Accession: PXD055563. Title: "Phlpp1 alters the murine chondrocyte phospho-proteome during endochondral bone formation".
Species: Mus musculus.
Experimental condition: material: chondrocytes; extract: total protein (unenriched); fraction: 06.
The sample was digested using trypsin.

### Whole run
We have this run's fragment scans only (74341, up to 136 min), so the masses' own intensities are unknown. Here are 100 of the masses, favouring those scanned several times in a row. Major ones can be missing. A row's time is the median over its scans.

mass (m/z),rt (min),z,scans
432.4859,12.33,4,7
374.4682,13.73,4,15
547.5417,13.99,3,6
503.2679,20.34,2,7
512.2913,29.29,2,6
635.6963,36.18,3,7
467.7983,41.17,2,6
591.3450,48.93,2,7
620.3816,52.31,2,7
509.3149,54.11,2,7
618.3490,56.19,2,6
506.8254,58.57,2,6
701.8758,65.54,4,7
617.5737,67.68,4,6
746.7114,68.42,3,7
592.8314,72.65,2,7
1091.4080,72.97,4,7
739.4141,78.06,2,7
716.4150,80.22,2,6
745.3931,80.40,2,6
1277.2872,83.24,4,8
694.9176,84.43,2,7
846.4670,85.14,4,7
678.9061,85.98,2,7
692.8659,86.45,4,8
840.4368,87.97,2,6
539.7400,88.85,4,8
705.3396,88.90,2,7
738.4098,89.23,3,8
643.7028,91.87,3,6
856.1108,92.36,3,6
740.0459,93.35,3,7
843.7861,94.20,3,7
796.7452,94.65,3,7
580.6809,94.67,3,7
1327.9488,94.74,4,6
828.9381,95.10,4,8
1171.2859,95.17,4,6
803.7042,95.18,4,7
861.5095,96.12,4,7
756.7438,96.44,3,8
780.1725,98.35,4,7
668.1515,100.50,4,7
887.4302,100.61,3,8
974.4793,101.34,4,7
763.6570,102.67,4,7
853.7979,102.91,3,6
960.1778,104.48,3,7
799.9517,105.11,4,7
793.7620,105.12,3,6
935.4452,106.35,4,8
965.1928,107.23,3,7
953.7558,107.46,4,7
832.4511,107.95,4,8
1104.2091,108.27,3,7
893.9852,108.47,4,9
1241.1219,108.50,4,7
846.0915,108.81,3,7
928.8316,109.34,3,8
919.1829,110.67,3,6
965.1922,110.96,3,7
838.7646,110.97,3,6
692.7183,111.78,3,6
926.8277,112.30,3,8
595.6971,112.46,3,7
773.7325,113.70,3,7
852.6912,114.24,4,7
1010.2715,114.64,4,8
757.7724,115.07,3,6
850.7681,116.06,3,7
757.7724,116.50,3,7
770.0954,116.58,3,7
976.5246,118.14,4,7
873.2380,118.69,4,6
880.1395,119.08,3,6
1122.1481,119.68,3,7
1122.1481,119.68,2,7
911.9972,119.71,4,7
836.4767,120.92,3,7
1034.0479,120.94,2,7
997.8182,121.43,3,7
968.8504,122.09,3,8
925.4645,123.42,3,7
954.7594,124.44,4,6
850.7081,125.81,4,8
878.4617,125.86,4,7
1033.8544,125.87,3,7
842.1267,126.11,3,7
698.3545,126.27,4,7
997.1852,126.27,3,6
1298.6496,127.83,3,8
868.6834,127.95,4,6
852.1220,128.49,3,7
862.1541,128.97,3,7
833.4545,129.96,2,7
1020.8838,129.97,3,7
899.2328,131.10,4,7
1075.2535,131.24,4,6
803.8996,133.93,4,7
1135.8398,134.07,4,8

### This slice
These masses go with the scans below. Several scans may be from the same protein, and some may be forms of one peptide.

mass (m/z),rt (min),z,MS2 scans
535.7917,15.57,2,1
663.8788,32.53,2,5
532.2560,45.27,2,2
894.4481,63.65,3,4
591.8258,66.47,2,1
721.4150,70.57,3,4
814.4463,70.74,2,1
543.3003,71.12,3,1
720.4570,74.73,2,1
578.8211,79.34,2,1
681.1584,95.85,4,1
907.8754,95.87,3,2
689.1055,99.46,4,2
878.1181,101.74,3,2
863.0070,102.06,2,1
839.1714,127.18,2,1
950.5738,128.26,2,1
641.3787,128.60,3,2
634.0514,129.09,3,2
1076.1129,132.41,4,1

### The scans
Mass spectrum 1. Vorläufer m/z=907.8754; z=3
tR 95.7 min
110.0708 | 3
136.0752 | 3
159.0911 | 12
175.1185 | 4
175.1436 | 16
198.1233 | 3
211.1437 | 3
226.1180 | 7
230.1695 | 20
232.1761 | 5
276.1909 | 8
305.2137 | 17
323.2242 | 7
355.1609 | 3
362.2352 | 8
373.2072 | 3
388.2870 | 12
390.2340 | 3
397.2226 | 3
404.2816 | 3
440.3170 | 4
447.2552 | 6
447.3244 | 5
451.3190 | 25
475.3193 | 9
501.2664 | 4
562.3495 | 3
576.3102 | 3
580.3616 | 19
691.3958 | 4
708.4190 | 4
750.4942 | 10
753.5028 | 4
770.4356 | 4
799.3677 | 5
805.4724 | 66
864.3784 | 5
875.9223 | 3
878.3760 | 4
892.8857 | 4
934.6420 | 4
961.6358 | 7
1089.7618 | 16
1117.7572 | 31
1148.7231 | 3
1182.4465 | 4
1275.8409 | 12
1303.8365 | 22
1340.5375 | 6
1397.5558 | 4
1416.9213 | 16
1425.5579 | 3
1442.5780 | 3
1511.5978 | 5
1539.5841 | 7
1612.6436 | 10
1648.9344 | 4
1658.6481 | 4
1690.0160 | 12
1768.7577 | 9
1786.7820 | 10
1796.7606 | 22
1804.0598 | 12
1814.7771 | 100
Fragment matches: 805.4724 is y4; 1117.7572 is b5; 451.3190 is y1; 1303.8365 is b6; 580.3616 is y2; 305.2137 is cleaved tag; 1416.9213 is b7; 1089.7618 is a5; 159.0911 is immonium W; 1275.8409 is a6; 1804.0598 is b11; 1690.0160 is b10; 475.3193 is b2; 362.2352 is b1; 447.3244 is a2; 691.3958 is y3-NH3; 708.4190 is y3; 397.2226 is internal-PIW; 562.3495 is y2-H2O; 355.1609 is internal-PQE
First choice: [TMTpro]-GIK[TMTpro]PIWISGENIPQEK[TMTpro]
Est. probability: 0.99
Protein: Programmed cell death protein 2 (Pdcd2, P46718)

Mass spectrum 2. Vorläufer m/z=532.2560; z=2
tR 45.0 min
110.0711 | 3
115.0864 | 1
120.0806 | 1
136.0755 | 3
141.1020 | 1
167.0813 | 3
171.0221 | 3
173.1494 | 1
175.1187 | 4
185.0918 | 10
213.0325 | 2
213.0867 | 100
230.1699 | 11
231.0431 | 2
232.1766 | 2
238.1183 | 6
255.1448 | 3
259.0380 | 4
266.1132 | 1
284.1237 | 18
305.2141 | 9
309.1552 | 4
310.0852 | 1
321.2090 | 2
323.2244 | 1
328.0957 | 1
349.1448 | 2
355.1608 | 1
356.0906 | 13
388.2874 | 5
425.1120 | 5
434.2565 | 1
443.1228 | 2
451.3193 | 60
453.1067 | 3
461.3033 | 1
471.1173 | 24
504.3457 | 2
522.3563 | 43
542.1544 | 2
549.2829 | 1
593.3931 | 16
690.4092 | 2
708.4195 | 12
Fragment matches: -
First choice: no confident match

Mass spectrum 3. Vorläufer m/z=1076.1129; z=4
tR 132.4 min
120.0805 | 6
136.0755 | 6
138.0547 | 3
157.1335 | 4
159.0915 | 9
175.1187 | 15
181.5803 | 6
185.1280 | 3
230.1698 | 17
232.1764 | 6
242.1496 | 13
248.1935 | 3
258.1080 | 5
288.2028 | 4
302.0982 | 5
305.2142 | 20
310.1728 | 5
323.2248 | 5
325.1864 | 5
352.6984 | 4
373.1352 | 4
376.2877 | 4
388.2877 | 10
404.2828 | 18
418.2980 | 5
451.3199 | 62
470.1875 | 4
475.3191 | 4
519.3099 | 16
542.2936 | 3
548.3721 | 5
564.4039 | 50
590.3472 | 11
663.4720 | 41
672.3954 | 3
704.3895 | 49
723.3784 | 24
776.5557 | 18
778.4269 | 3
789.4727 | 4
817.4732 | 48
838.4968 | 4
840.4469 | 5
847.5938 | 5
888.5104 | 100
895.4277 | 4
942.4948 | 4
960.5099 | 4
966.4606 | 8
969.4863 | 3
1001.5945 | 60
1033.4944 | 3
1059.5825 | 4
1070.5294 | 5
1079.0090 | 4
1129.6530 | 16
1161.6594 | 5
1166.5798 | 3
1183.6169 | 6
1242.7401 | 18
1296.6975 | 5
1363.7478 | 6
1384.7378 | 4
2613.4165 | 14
Fragment matches: 888.5104 is b6; 451.3199 is y1; 1001.5945 is b7; 564.4039 is y2; 704.3895 is b4; 817.4732 is b5; 663.4720 is y3; 305.2142 is cleaved tag; 776.5557 is y4; 1242.7401 is b9; 404.2828 is b1; 1129.6530 is b8; 2613.4165 is b18; 242.1496 is internal-IQ; 590.3472 is b3; 136.0755 is immonium Y; 1363.7478 is b19^2; 302.0982 is internal-DDA; 840.4469 is internal-EDK[TMTpro]Y; 847.5938 is y5; 258.1080 is internal-DAA; 838.4968 is internal-K[TMTpro]YEI; 157.1335 is internal-LA-CO; 475.3191 is b2; 373.1352 is internal-DDAA; 376.2877 is a1; 185.1280 is internal-LA; 778.4269 is internal-TEDK[TMTpro]
First choice: [TMTpro]-VADNLAIQLTTVTEDK[TMTpro]YEILQSVDDAAIVIK[TMTpro]
Est. probability: 0.99
Protein: Interleukin enhancer-binding factor 3 (Ilf3, Q9Z1X4)

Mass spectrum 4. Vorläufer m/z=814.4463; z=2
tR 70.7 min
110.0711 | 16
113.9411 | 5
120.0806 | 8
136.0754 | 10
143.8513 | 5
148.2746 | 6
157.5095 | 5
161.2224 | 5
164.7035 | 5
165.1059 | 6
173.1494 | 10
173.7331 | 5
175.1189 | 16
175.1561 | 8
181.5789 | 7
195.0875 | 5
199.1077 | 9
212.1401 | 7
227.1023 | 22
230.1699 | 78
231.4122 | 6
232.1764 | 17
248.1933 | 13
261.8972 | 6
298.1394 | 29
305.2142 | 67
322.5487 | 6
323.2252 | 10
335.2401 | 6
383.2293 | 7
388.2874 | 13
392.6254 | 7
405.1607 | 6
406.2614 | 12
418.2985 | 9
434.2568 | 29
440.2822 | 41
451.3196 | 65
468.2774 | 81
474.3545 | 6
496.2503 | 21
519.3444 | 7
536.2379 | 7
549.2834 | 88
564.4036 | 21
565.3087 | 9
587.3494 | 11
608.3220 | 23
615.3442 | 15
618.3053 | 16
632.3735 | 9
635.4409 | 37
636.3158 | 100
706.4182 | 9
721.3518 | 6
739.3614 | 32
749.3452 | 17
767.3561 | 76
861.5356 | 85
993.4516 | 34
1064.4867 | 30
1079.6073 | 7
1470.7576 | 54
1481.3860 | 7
Fragment matches: 636.3158 is b3; 549.2834 is b2; 861.5356 is y5; 767.3561 is b4; 305.2142 is cleaved tag; 451.3196 is y1; 635.4409 is y3; 993.4516 is b6; 739.3614 is a4; 1064.4867 is b7; 434.2568 is b1; 298.1394 is internal-PEA; 608.3220 is a3; 227.1023 is internal-PE; 564.4036 is y2; 749.3452 is b4-H2O; 618.3053 is b3-H2O; 406.2614 is a1; 199.1077 is internal-PE-CO; 1079.6073 is y7
First choice: [TMTpro]-EDSMPEALK[TMTpro]
Est. probability: 0.99
Protein: FERM, ARHGEF and pleckstrin domain-containing protein 1 (Farp1, F8VPU2)

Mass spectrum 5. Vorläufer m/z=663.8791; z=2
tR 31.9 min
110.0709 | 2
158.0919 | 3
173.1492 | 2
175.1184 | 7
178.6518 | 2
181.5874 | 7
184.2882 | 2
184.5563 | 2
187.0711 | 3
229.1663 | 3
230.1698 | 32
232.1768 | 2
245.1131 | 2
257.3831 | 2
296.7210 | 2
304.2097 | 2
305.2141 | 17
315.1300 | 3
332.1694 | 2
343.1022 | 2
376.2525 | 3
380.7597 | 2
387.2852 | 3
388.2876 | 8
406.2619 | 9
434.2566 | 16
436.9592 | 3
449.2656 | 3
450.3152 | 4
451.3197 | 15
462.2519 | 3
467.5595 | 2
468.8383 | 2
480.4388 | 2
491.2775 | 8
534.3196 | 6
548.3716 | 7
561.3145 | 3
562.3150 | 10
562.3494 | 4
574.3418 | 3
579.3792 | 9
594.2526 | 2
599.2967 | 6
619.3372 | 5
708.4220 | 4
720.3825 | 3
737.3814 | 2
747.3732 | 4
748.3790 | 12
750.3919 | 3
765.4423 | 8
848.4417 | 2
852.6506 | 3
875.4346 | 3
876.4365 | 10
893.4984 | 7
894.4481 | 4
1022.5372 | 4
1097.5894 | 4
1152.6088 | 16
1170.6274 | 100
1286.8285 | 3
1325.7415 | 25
Fragment matches: 305.2141 is cleaved tag; 434.2566 is b1; 451.3197 is y1; 748.3790 is b5; 562.3150 is b3; 876.4365 is b6; 406.2619 is a1; 579.3792 is y2; 765.4423 is y4; 491.2775 is b2; 893.4984 is y6; 534.3196 is a3; 619.3372 is b4; 562.3494 is y2-NH3; 708.4220 is y3; 720.3825 is a5; 315.1300 is internal-GEQ; 848.4417 is a6
First choice: [TMTpro]-EGAGEQK[TMTpro]
Est. probability: 0.99
Protein: Interleukin enhancer-binding factor 3 (Ilf3, Q9Z1X4)

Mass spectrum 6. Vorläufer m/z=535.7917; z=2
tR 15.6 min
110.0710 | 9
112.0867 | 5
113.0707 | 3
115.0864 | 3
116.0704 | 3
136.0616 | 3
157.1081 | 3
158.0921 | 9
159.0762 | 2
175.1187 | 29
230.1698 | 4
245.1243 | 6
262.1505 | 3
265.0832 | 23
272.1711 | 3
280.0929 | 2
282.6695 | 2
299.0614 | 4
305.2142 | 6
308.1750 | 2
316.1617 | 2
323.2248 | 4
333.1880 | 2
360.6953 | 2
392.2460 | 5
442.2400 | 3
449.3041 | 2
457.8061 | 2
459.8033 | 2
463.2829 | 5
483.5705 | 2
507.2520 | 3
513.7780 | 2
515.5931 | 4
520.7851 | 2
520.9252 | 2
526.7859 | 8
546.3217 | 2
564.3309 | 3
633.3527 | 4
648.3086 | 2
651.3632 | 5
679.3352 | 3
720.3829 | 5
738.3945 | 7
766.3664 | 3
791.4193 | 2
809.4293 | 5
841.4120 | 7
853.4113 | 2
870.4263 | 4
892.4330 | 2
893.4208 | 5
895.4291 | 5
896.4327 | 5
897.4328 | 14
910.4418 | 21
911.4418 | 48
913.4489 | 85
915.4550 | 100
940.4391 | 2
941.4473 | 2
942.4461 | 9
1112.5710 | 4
Fragment matches: 175.1187 is y1; 158.0921 is y1-NH3; 526.7859 is p-H2O^2; 738.3945 is b5; 245.1243 is y2-NH3; 305.2142 is cleaved tag; 112.0867 is immonium R-NH3; 651.3632 is b4; 809.4293 is b6; 720.3829 is b5-H2O; 392.2460 is b1; 463.2829 is b2; 633.3527 is b4-H2O; 564.3309 is b3; 679.3352 is y7; 507.2520 is y5; 262.1505 is y2; 157.1081 is y1-H2O; 791.4193 is b6-H2O; 316.1617 is y3-NH3; 333.1880 is y3; 546.3217 is b3-H2O
First choice: [TMTpro]-SATSSASR
Est. probability: 0.99
Protein: FERM, ARHGEF and pleckstrin domain-containing protein 1 (Farp1, F8VPU2)

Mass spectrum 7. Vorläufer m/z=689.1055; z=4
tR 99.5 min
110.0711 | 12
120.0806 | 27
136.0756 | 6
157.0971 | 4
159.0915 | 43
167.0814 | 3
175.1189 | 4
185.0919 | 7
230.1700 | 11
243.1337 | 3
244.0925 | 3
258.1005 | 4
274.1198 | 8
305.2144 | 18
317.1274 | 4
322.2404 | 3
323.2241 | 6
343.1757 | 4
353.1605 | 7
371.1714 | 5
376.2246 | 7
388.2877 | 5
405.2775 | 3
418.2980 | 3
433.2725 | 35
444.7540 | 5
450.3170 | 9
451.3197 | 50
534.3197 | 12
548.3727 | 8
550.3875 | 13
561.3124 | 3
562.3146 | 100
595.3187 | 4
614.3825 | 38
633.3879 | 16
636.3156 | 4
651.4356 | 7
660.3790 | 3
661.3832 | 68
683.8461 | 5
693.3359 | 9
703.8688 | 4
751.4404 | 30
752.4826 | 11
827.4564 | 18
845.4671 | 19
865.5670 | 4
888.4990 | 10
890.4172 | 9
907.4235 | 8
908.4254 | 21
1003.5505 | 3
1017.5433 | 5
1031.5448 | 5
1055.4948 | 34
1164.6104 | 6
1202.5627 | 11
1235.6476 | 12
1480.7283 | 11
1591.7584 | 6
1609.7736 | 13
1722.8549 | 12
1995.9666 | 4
Fragment matches: 562.3146 is b2; 661.3832 is b3; 451.3197 is y1; 159.0915 is immonium W; 614.3825 is y2; 433.2725 is b1; 751.4404 is y3; 120.0806 is immonium F; 845.4671 is b5; 827.4564 is b5-H2O; 305.2144 is cleaved tag; 633.3879 is a3; 1609.7736 is y10; 1722.8549 is y11; 110.0711 is immonium H; 534.3197 is a2; 1235.6476 is y7; 1480.7283 is y9; 888.4990 is y4; 274.1198 is internal-SW; 185.0919 is internal-PS; 376.2246 is y3^2; 353.1605 is internal-PSW-H2O; 1164.6104 is y6; 136.0756 is immonium Y; 1591.7584 is y10-H2O; 1031.5448 is b6; 371.1714 is internal-PSW; 444.7540 is y4^2; 683.8461 is y8^2; 1017.5433 is y5; 157.0971 is internal-PS-CO; 1995.9666 is y13; 317.1274 is internal-NMA; 244.0925 is internal-EN; 405.2775 is a1; 243.1337 is internal-LE; 167.0814 is internal-PS-H2O; 1003.5505 is a6
First choice: [TMTpro]-QEVPSWLENMAFEHHYK[TMTpro]
Est. probability: 0.99
Protein: ATP-dependent RNA helicase DDX3X (Ddx3x, Q62167) (or a close relative)

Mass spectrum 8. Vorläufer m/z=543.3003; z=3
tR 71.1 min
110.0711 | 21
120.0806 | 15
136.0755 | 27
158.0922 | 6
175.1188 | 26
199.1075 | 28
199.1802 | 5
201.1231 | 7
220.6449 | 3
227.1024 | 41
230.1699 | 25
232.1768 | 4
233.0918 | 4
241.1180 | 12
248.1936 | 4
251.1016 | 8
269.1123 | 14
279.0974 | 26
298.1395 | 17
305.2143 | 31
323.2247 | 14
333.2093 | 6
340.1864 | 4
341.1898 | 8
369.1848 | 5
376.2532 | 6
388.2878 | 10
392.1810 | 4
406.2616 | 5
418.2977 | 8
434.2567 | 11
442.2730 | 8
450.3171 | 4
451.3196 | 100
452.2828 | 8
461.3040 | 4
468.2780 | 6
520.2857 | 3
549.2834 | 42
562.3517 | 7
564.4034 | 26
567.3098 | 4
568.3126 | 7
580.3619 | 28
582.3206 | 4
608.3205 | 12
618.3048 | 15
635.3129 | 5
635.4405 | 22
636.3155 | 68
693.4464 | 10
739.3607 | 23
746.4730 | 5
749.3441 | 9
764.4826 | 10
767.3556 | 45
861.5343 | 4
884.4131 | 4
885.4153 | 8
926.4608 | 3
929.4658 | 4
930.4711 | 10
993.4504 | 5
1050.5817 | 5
Same neutral mass as scan 4, at another charge and at about the same time. Recurring here: that scan's b2, b3, b4, b6, y1, y2, y3 and y5.
Fragment matches: 451.3196 is y1; 636.3155 is b3; 767.3556 is b4; 549.2834 is b2; 227.1024 is internal-PE; 305.2143 is cleaved tag; 199.1075 is internal-PE-CO; 564.4034 is y2; 739.3607 is a4; 635.4405 is y3; 298.1395 is internal-PEA; 618.3048 is b3-H2O; 608.3205 is a3; 434.2567 is b1; 764.4826 is y4; 749.3441 is b4-H2O; 993.4504 is b6; 406.2616 is a1; 746.4730 is y4-H2O; 861.5343 is y5
First choice: [TMTpro]-EDSMPEALK[TMTpro]
Est. probability: 0.99
Protein: FERM, ARHGEF and pleckstrin domain-containing protein 1 (Farp1, F8VPU2)

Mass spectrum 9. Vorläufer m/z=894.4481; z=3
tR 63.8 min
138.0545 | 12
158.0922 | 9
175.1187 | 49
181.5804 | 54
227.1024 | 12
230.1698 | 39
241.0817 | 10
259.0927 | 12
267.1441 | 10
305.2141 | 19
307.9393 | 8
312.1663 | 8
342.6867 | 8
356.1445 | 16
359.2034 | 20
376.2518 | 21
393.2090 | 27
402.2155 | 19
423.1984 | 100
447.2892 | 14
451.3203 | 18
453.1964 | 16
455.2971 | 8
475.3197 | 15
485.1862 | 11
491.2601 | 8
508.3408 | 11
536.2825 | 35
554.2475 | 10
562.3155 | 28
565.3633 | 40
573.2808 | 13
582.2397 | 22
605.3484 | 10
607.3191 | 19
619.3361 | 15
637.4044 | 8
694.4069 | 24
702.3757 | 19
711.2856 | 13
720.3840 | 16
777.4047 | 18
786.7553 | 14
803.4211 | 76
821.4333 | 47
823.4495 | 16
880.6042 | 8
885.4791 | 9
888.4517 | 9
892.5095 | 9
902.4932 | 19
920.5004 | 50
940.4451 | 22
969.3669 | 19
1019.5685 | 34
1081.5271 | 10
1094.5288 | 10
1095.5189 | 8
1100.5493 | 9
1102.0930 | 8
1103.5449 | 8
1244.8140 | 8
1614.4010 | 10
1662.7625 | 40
Fragment matches: 803.4211 is b6-H2O; 920.5004 is b7; 821.4333 is b6; 565.3633 is y3; 1662.7625 is y12; 1019.5685 is b8; 562.3155 is b3; 694.4069 is y4; 582.2397 is internal-PPEEE; 376.2518 is b1; 702.3757 is b5-H2O; 902.4932 is b7-H2O; 305.2141 is cleaved tag; 451.3203 is y1; 356.1445 is internal-PEE; 720.3840 is b5; 453.1964 is internal-PPEE; 823.4495 is y5; 619.3361 is b4; 447.2892 is b2; 711.2856 is internal-PPEEEE; 485.1862 is internal-PEEE; 508.3408 is y2; 1081.5271 is y7; 892.5095 is a7; 888.4517 is p-H2O^3
First choice: [TMTpro]-AADGTTVVPPEEEEEEEGGK[TMTpro]
Est. probability: 0.99
Protein: FERM, ARHGEF and pleckstrin domain-containing protein 1 (Farp1, F8VPU2)

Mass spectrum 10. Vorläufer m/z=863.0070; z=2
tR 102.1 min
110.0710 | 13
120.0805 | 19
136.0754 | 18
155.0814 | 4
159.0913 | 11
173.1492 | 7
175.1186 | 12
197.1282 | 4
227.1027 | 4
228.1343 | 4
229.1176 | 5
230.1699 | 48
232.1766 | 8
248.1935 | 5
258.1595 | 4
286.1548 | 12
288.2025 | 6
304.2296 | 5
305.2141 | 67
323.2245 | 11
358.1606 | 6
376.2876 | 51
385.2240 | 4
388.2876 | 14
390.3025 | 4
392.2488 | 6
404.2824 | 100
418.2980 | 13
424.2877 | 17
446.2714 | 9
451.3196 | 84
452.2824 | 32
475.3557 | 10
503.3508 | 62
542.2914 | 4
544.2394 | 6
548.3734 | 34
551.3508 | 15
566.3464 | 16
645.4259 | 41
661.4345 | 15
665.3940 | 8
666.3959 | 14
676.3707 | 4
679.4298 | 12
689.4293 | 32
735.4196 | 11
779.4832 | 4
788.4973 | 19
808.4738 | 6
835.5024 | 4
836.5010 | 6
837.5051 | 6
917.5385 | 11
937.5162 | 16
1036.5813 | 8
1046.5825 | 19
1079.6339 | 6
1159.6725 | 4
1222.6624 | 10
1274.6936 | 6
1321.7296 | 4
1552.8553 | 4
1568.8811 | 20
Fragment matches: 404.2824 is b1; 451.3196 is y1; 305.2141 is cleaved tag; 503.3508 is b2; 376.2876 is a1; 689.4293 is b3; 788.4973 is b4; 1046.5825 is b6; 566.3464 is y2; 937.5162 is y5; 661.4345 is a3; 286.1548 is internal-VW; 679.4298 is y3; 917.5385 is b5; 159.0913 is immonium W; 475.3557 is a2; 1222.6624 is y7; 1036.5813 is y6; 1274.6936 is b8; 808.4738 is y4; 358.1606 is internal-VEE; 544.2394 is internal-WVEE; 229.1176 is internal-VE; 1321.7296 is y8; 1159.6725 is b7; 385.2240 is internal-VWV; 258.1595 is internal-VW-CO
First choice: [TMTpro]-VVWVEEIDK[TMTpro]
Est. probability: 0.60
Alternatives: [TMTpro]-VVWVEELDK[TMTpro] [0.40]
The I/L forms fit the peaks equally well.
Protein: ATP-dependent RNA helicase DDX3X (Ddx3x, Q62167) (or a close relative)

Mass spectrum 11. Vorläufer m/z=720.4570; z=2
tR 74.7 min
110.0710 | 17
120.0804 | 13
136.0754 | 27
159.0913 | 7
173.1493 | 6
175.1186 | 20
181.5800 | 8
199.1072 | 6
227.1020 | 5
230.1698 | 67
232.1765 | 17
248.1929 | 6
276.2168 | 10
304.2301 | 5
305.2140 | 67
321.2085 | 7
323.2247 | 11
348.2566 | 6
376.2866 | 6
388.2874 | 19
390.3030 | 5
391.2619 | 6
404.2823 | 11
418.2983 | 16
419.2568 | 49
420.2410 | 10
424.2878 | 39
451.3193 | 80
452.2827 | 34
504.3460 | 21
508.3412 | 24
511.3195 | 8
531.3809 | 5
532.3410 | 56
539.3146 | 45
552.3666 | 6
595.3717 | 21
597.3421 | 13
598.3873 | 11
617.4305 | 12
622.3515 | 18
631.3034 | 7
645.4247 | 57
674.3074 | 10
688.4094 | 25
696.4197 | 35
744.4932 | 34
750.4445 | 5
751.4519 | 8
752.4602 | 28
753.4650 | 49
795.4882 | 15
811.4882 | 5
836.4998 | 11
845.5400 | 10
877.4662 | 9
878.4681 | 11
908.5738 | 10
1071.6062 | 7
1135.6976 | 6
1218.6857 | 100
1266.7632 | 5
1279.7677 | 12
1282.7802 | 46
Fragment matches: 451.3193 is y1; 305.2140 is cleaved tag; 645.4247 is b3; 532.3410 is b2; 419.2568 is b1; 696.4197 is y4; 744.4932 is b4; 508.3412 is y2; 595.3717 is y3; 504.3460 is a2; 795.4882 is y5; 617.4305 is a3; 908.5738 is y6; 845.5400 is b5; 391.2619 is a1
First choice: [TMTpro]-NLLVTSGK[TMTpro]
Est. probability: 0.99
Protein: WD repeat-containing protein 3 (Wdr3, Q8BHB4)

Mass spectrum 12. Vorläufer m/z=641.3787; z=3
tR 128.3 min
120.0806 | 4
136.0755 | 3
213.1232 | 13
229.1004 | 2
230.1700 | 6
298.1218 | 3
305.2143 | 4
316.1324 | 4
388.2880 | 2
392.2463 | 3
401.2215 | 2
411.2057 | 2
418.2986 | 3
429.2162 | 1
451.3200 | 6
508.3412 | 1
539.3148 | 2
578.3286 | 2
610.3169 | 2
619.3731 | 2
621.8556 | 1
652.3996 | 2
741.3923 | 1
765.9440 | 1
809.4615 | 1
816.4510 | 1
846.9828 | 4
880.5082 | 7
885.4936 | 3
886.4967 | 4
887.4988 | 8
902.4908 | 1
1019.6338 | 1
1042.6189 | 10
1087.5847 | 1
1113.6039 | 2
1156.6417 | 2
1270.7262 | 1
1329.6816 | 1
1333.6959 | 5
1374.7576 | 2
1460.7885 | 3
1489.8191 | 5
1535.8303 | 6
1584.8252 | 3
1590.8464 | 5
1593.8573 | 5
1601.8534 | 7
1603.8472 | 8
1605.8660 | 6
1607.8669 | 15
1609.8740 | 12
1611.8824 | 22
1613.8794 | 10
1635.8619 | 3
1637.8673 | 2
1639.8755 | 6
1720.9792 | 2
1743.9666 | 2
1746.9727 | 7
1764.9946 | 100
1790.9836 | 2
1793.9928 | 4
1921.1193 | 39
Fragment matches: -
First choice: unknown

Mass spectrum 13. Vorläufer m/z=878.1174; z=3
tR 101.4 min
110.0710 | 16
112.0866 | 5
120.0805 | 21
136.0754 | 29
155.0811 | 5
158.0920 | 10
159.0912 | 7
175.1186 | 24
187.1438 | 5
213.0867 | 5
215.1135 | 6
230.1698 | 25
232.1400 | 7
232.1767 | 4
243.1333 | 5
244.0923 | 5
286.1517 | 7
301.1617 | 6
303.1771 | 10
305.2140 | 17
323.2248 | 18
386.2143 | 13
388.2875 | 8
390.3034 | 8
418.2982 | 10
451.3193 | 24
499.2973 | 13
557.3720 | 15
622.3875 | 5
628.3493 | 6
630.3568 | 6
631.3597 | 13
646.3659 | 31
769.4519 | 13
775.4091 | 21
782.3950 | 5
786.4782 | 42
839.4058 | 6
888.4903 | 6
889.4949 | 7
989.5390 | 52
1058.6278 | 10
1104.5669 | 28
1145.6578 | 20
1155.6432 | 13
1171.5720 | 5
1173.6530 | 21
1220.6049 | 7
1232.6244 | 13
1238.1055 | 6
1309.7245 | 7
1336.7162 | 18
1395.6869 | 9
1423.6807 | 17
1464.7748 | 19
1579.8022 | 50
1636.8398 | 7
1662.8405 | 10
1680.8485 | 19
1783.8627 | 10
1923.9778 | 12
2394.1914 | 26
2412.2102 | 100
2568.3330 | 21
Fragment matches: 989.5390 is y9-CH4SO; 1579.8022 is b11; 786.4782 is b4; 646.3659 is y6-CH4SO; 136.0754 is immonium Y; 1104.5669 is y10-CH4SO; 175.1186 is y1; 1173.6530 is b8; 775.4091 is y7-CH4SO; 120.0805 is immonium F; 1145.6578 is a8; 1680.8485 is b12; 1464.7748 is b10; 1336.7162 is b9; 305.2140 is cleaved tag; 557.3720 is b2-NH3; 1232.6244 is y11-CH4SO; 499.2973 is y5-CH4SO; 1155.6432 is b8-H2O; 386.2143 is y4-CH4SO; 769.4519 is b4-NH3; 1662.8405 is b12-H2O; 303.1771 is y3; 158.0920 is y1-NH3; 418.2982 is b1; 1395.6869 is y12-CH4SO; 390.3034 is a1; 232.1400 is y2; 1220.6049 is b19-H2O^2; 286.1517 is y3-NH3; 839.4058 is y7; 215.1135 is y2-NH3; 888.4903 is y8-CH4SO; 112.0866 is immonium R-NH3
First choice: [TMTpro]-LRPDVNSSYQDTLEFLM[Oxidation]AGR
Est. probability: 0.99
Protein: FERM, ARHGEF and pleckstrin domain-containing protein 1 (Farp1, F8VPU2)

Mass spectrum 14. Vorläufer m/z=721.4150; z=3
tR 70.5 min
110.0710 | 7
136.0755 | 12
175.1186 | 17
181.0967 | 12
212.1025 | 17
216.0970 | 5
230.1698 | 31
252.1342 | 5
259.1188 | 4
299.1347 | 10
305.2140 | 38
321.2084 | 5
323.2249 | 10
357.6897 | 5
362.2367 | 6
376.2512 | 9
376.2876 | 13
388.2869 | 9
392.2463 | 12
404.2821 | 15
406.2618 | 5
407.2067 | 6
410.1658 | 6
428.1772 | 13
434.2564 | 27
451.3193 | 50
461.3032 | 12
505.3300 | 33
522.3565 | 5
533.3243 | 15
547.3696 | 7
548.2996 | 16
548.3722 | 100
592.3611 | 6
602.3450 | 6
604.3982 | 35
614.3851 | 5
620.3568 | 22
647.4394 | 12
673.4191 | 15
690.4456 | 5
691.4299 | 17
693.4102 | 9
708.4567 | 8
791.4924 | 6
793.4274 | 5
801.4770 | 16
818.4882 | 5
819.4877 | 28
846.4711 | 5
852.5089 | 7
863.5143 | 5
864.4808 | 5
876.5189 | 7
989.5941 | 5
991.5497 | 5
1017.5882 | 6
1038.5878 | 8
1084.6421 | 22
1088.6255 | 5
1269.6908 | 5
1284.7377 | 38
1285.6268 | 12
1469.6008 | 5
Fragment matches: 548.3722 is y2; 451.3193 is y1; 305.2140 is cleaved tag; 604.3982 is b3; 505.3300 is b2; 819.4877 is b5; 691.4299 is b4; 801.4770 is b5-H2O; 673.4191 is b4-H2O; 428.1772 is internal-PNSE; 647.4394 is y3; 392.2463 is b1; 299.1347 is internal-PNS; 791.4924 is a5; 1017.5882 is b7; 863.5143 is y5; 1088.6255 is b8; 989.5941 is a7
First choice: [TMTpro]-SLVSQPTAPNSEVPK[TMTpro]
Est. probability: 0.99
Protein: FERM, ARHGEF and pleckstrin domain-containing protein 1 (Farp1, F8VPU2)

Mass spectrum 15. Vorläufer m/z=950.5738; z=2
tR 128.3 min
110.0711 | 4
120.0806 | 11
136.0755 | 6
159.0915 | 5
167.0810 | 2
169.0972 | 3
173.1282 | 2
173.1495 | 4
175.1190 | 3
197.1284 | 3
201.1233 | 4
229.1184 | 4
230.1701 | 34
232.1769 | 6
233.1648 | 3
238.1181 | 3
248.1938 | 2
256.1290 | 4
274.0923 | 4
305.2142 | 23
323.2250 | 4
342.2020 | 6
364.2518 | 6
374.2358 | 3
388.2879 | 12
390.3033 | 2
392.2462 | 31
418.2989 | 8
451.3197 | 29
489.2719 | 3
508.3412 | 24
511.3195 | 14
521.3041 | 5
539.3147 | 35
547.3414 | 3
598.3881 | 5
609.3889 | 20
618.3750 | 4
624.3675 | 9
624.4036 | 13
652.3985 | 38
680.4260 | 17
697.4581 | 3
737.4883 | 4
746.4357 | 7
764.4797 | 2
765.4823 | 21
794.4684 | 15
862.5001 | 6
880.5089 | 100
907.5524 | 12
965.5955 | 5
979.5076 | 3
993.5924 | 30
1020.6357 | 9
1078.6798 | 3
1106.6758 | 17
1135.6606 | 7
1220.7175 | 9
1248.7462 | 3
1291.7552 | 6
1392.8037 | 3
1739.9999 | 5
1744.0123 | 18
Fragment matches: 880.5089 is b5; 652.3985 is b3; 539.3147 is b2; 392.2462 is b1; 993.5924 is b6; 451.3197 is y1; 508.3412 is y2; 305.2142 is cleaved tag; 765.4823 is b4; 609.3889 is y3; 680.4260 is y4; 1106.6758 is b7; 794.4684 is y5; 511.3195 is a2; 624.4036 is a3; 907.5524 is y6; 120.0806 is immonium F; 1220.7175 is b8; 1020.6357 is y7; 1135.6606 is y8; 746.4357 is y11-NH3^2; 1291.7552 is b9; 862.5001 is b5-H2O; 364.2518 is a1; 342.2020 is internal-LLD; 521.3041 is b2-H2O; 965.5955 is a6; 229.1184 is internal-LD; 737.4883 is a4; 201.1233 is internal-LD-CO; 1078.6798 is a7; 1248.7462 is y9; 1392.8037 is b10; 489.2719 is internal-FLLD
First choice: [TMTpro]-SFLLDLLNATGK[TMTpro]
Est. probability: 0.99
Protein: ATP-dependent RNA helicase DDX3X (Ddx3x, Q62167) (or a close relative)

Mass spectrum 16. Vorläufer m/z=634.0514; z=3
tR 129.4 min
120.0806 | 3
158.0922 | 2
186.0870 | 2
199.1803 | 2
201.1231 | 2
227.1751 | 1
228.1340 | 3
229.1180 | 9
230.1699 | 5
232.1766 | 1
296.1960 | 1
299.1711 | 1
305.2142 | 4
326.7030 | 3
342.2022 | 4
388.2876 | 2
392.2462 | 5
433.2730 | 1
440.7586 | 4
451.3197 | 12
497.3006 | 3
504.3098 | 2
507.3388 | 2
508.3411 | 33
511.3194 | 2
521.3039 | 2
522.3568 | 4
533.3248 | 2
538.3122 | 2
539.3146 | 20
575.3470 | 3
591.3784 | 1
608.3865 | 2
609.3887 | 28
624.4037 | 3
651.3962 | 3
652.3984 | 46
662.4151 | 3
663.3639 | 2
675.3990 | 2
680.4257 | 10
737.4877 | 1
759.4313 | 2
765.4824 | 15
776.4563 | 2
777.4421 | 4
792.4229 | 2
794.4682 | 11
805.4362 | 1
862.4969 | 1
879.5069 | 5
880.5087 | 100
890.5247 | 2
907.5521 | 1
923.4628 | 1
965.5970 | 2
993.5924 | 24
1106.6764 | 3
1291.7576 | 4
Same neutral mass as scan 15, at another charge. The peaks in common include scan 15's b7, b9, y1, y2, y3, y4, y5 and y6.
Fragment matches: 880.5087 is b5; 652.3984 is b3; 508.3411 is y2; 609.3887 is y3; 993.5924 is b6; 539.3146 is b2; 765.4824 is b4; 451.3197 is y1; 794.4682 is y5; 680.4257 is y4; 229.1180 is internal-LD; 392.2462 is b1; 342.2022 is internal-LLD; 305.2142 is cleaved tag; 1291.7576 is b9; 777.4421 is y5-NH3; 120.0806 is immonium F; 624.4037 is a3; 228.1340 is internal-LN; 662.4151 is y4-H2O; 1106.6764 is b7; 201.1231 is internal-LD-CO; 186.0870 is internal-NA; 965.5970 is a6; 158.0922 is internal-NA-CO; 776.4563 is y5-H2O; 199.1803 is internal-LL-CO; 521.3039 is b2-H2O; 890.5247 is y6-NH3; 511.3194 is a2; 591.3784 is y3-H2O; 907.5521 is y6; 227.1751 is internal-LL; 299.1711 is internal-LNA; 296.1960 is y3-H2O^2; 737.4877 is a4; 862.4969 is b5-H2O
First choice: [TMTpro]-SFLLDLLNATGK[TMTpro]
Est. probability: 0.99
Protein: ATP-dependent RNA helicase DDX3X (Ddx3x, Q62167) (or a close relative)

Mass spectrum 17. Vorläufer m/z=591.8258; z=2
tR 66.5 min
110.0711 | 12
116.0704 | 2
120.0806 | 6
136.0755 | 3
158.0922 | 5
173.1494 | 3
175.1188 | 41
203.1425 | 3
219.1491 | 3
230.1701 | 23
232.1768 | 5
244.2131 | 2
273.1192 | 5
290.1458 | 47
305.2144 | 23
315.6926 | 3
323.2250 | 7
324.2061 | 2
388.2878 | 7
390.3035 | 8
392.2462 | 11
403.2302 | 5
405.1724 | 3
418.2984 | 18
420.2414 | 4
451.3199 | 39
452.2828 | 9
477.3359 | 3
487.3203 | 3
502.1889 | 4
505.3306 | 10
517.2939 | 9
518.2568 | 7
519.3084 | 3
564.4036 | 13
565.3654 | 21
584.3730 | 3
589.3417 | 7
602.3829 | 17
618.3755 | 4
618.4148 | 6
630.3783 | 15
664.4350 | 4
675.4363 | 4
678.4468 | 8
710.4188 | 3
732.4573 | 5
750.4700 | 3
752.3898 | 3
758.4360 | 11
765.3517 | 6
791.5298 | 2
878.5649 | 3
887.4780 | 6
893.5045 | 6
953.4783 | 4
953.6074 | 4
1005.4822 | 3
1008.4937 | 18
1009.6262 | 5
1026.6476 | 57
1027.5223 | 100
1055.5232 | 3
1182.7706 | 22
Fragment matches: 290.1458 is y2; 175.1188 is y1; 305.2144 is cleaved tag; 565.3654 is b2; 418.2984 is b1; 390.3035 is a1; 893.5045 is b5; 765.3517 is y6; 120.0806 is immonium F; 158.0922 is y1-NH3; 273.1192 is y2-NH3; 664.4350 is b3; 502.1889 is y4-NH3; 405.1724 is y3
First choice: [TMTpro]-IFVNDDR
Est. probability: 0.99
Protein: Interleukin enhancer-binding factor 3 (Ilf3, Q9Z1X4)

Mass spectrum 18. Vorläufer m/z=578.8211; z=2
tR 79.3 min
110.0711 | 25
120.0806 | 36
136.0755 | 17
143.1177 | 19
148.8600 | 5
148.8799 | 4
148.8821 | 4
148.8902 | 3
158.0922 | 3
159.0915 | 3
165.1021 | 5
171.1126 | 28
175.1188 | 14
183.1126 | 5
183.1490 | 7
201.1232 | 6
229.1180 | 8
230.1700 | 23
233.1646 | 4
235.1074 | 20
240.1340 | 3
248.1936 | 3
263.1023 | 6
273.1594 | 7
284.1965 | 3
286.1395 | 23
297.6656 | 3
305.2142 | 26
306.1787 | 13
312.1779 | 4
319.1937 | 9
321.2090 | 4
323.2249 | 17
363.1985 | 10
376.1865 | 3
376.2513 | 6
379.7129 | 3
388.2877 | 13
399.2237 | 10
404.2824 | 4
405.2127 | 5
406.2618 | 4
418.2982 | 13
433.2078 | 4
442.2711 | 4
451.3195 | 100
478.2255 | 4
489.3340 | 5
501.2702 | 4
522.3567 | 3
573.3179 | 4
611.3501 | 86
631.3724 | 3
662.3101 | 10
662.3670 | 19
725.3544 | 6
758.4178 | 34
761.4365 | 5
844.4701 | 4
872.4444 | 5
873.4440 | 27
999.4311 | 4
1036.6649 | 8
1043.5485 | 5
Fragment matches: 451.3195 is y1; 611.3501 is y2; 120.0806 is immonium F; 758.4178 is y3; 171.1126 is b2; 873.4440 is y4; 305.2142 is cleaved tag; 286.1395 is internal-GLD; 235.1074 is internal-DF-CO; 143.1177 is a2; 399.2237 is b4; 229.1180 is internal-LD; 263.1023 is internal-DF; 201.1232 is internal-LD-CO; 1043.5485 is y6; 433.2078 is internal-GLDF; 284.1965 is b3; 376.1865 is internal-LDF
First choice: IGLDFC[Carbamidomethyl]K[TMTpro]
Est. probability: 0.99
Protein: ATP-dependent RNA helicase DDX3X (Ddx3x, Q62167) (or a close relative)

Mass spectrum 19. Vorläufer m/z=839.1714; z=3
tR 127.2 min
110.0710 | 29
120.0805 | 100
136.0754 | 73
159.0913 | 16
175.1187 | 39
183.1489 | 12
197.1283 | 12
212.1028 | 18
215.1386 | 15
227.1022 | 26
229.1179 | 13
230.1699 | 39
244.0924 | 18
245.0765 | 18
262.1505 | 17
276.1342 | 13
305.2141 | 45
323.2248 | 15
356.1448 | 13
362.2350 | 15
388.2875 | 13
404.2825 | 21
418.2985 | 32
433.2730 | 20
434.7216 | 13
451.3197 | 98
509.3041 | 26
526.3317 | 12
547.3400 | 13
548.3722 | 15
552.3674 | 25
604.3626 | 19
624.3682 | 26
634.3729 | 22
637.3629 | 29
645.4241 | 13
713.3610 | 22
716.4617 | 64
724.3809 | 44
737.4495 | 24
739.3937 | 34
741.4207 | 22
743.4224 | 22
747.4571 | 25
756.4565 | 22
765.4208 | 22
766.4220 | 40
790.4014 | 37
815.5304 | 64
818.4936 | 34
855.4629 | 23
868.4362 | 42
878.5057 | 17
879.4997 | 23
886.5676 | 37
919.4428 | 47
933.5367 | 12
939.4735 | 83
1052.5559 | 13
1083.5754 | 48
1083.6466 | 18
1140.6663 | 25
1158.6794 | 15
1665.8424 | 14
Fragment matches: 120.0805 is immonium F; 451.3197 is y1; 716.4617 is b4; 815.5304 is b5; 305.2141 is cleaved tag; 886.5676 is b6; 418.2985 is b1; 1140.6663 is b9-H2O; 552.3674 is y2; 756.4565 is y4; 1083.6466 is b8-H2O; 1158.6794 is b9; 645.4241 is b3
First choice: [TMTpro]-INLAVANTGILVFQGFTK[TMTpro] as its M+1 isotope
Est. probability: 0.99
Protein: FERM, ARHGEF and pleckstrin domain-containing protein 1 (Farp1, F8VPU2)

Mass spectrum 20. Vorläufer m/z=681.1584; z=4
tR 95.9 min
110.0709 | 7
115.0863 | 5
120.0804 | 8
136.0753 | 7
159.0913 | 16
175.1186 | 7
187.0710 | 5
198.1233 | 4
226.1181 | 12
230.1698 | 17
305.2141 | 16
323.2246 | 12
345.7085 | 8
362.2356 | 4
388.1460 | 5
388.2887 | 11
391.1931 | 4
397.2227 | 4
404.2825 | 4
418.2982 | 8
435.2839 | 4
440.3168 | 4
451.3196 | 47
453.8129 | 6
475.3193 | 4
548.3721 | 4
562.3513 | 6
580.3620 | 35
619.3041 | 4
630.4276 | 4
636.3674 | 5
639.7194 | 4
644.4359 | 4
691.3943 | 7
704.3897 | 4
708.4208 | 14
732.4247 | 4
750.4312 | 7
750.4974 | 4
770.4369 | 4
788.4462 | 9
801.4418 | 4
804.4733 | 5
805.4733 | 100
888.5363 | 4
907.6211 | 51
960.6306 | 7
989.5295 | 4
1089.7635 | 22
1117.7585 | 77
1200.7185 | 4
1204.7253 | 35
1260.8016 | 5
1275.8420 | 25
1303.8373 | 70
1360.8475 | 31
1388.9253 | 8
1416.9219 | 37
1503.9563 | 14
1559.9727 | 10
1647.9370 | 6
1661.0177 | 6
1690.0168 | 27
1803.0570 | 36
The same neutral mass as scan 1, at another charge and at about the same time. The peaks in common include that scan's b5, b6, b7, b10, y1, y2, y3 and y4.
Fragment matches: 805.4733 is y4; 1117.7585 is b5; 1303.8373 is b6; 907.6211 is b3; 451.3196 is y1; 1416.9219 is b7; 580.3620 is y2; 1690.0168 is b10; 1275.8420 is a6; 1089.7635 is a5; 305.2141 is cleaved tag; 159.0913 is immonium W; 708.4208 is y3; 1503.9563 is b8; 226.1181 is internal-PQ; 788.4462 is y4-NH3; 1388.9253 is a7; 345.7085 is y3-H2O^2; 691.3943 is y3-NH3; 562.3513 is y2-H2O; 187.0710 is internal-GE; 388.1460 is internal-SGEN; 475.3193 is b2; 198.1233 is internal-PQ-CO; 397.2227 is internal-PIW; 362.2356 is b1
First choice: [TMTpro]-GIK[TMTpro]PIWISGENIPQEK[TMTpro]
Est. probability: 0.99
Protein: Programmed cell death protein 2 (Pdcd2, P46718)

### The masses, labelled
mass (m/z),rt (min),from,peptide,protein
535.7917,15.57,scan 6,[TMTpro]-SATSSASR,Farp1
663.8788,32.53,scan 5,[TMTpro]-EGAGEQK[TMTpro],Ilf3
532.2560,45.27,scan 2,unknown,-
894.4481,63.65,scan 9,[TMTpro]-AADGTTVVPPEEEEEEEGGK[TMTpro],Farp1
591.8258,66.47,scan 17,[TMTpro]-IFVNDDR,Ilf3
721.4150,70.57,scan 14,[TMTpro]-SLVSQPTAPNSEVPK[TMTpro],Farp1
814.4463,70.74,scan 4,[TMTpro]-EDSMPEALK[TMTpro],Farp1
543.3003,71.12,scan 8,[TMTpro]-EDSMPEALK[TMTpro],Farp1
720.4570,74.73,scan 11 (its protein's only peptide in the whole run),[TMTpro]-NLLVTSGK[TMTpro],Wdr3 (rests on one peptide)
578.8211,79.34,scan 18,IGLDFC[Carbamidomethyl]K[TMTpro],Ddx3x (or a close relative)
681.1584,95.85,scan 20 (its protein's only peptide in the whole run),[TMTpro]-GIK[TMTpro]PIWISGENIPQEK[TMTpro],Pdcd2 (rests on one peptide)
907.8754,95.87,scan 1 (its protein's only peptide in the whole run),[TMTpro]-GIK[TMTpro]PIWISGENIPQEK[TMTpro],Pdcd2 (rests on one peptide)
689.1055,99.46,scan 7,[TMTpro]-QEVPSWLENMAFEHHYK[TMTpro],Ddx3x (or a close relative)
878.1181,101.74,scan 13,[TMTpro]-LRPDVNSSYQDTLEFLM[Oxidation]AGR,Farp1
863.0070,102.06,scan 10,[TMTpro]-VVWVEEIDK[TMTpro] (I or L uncertain),Ddx3x (or a close relative)
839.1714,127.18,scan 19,[TMTpro]-INLAVANTGILVFQGFTK[TMTpro] as its M+1 isotope,Farp1
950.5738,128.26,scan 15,[TMTpro]-SFLLDLLNATGK[TMTpro],Ddx3x (or a close relative)
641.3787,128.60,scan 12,unknown,-
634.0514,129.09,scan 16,[TMTpro]-SFLLDLLNATGK[TMTpro],Ddx3x (or a close relative)
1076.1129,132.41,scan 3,[TMTpro]-VADNLAIQLTTVTEDK[TMTpro]YEILQSVDDAAIVIK[TMTpro],Ilf3

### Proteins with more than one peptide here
- Scans 3, 5 and 17: 3 peptides of Interleukin enhancer-binding factor 3 (Ilf3, Q9Z1X4). These scans cover residues 6-12, 75-81 and 128-158 of its 898 residues.
- Scans 4, 6, 8, 9, 13, 14 and 19: 6 peptides of FERM, ARHGEF and pleckstrin domain-containing protein 1 (Farp1, F8VPU2). These scans cover residues 240-257, 280-299, 373-387, 439-458, 575-583 and 1029-1036 of its 1048 residues.
- Scans 7, 10, 15, 16 and 18: 4 peptides of ATP-dependent RNA helicase DDX3X (Ddx3x, Q62167). These scans cover residues 336-342, 419-427, 429-440 and 565-581 of its 662 residues. Each could also come from a close relative.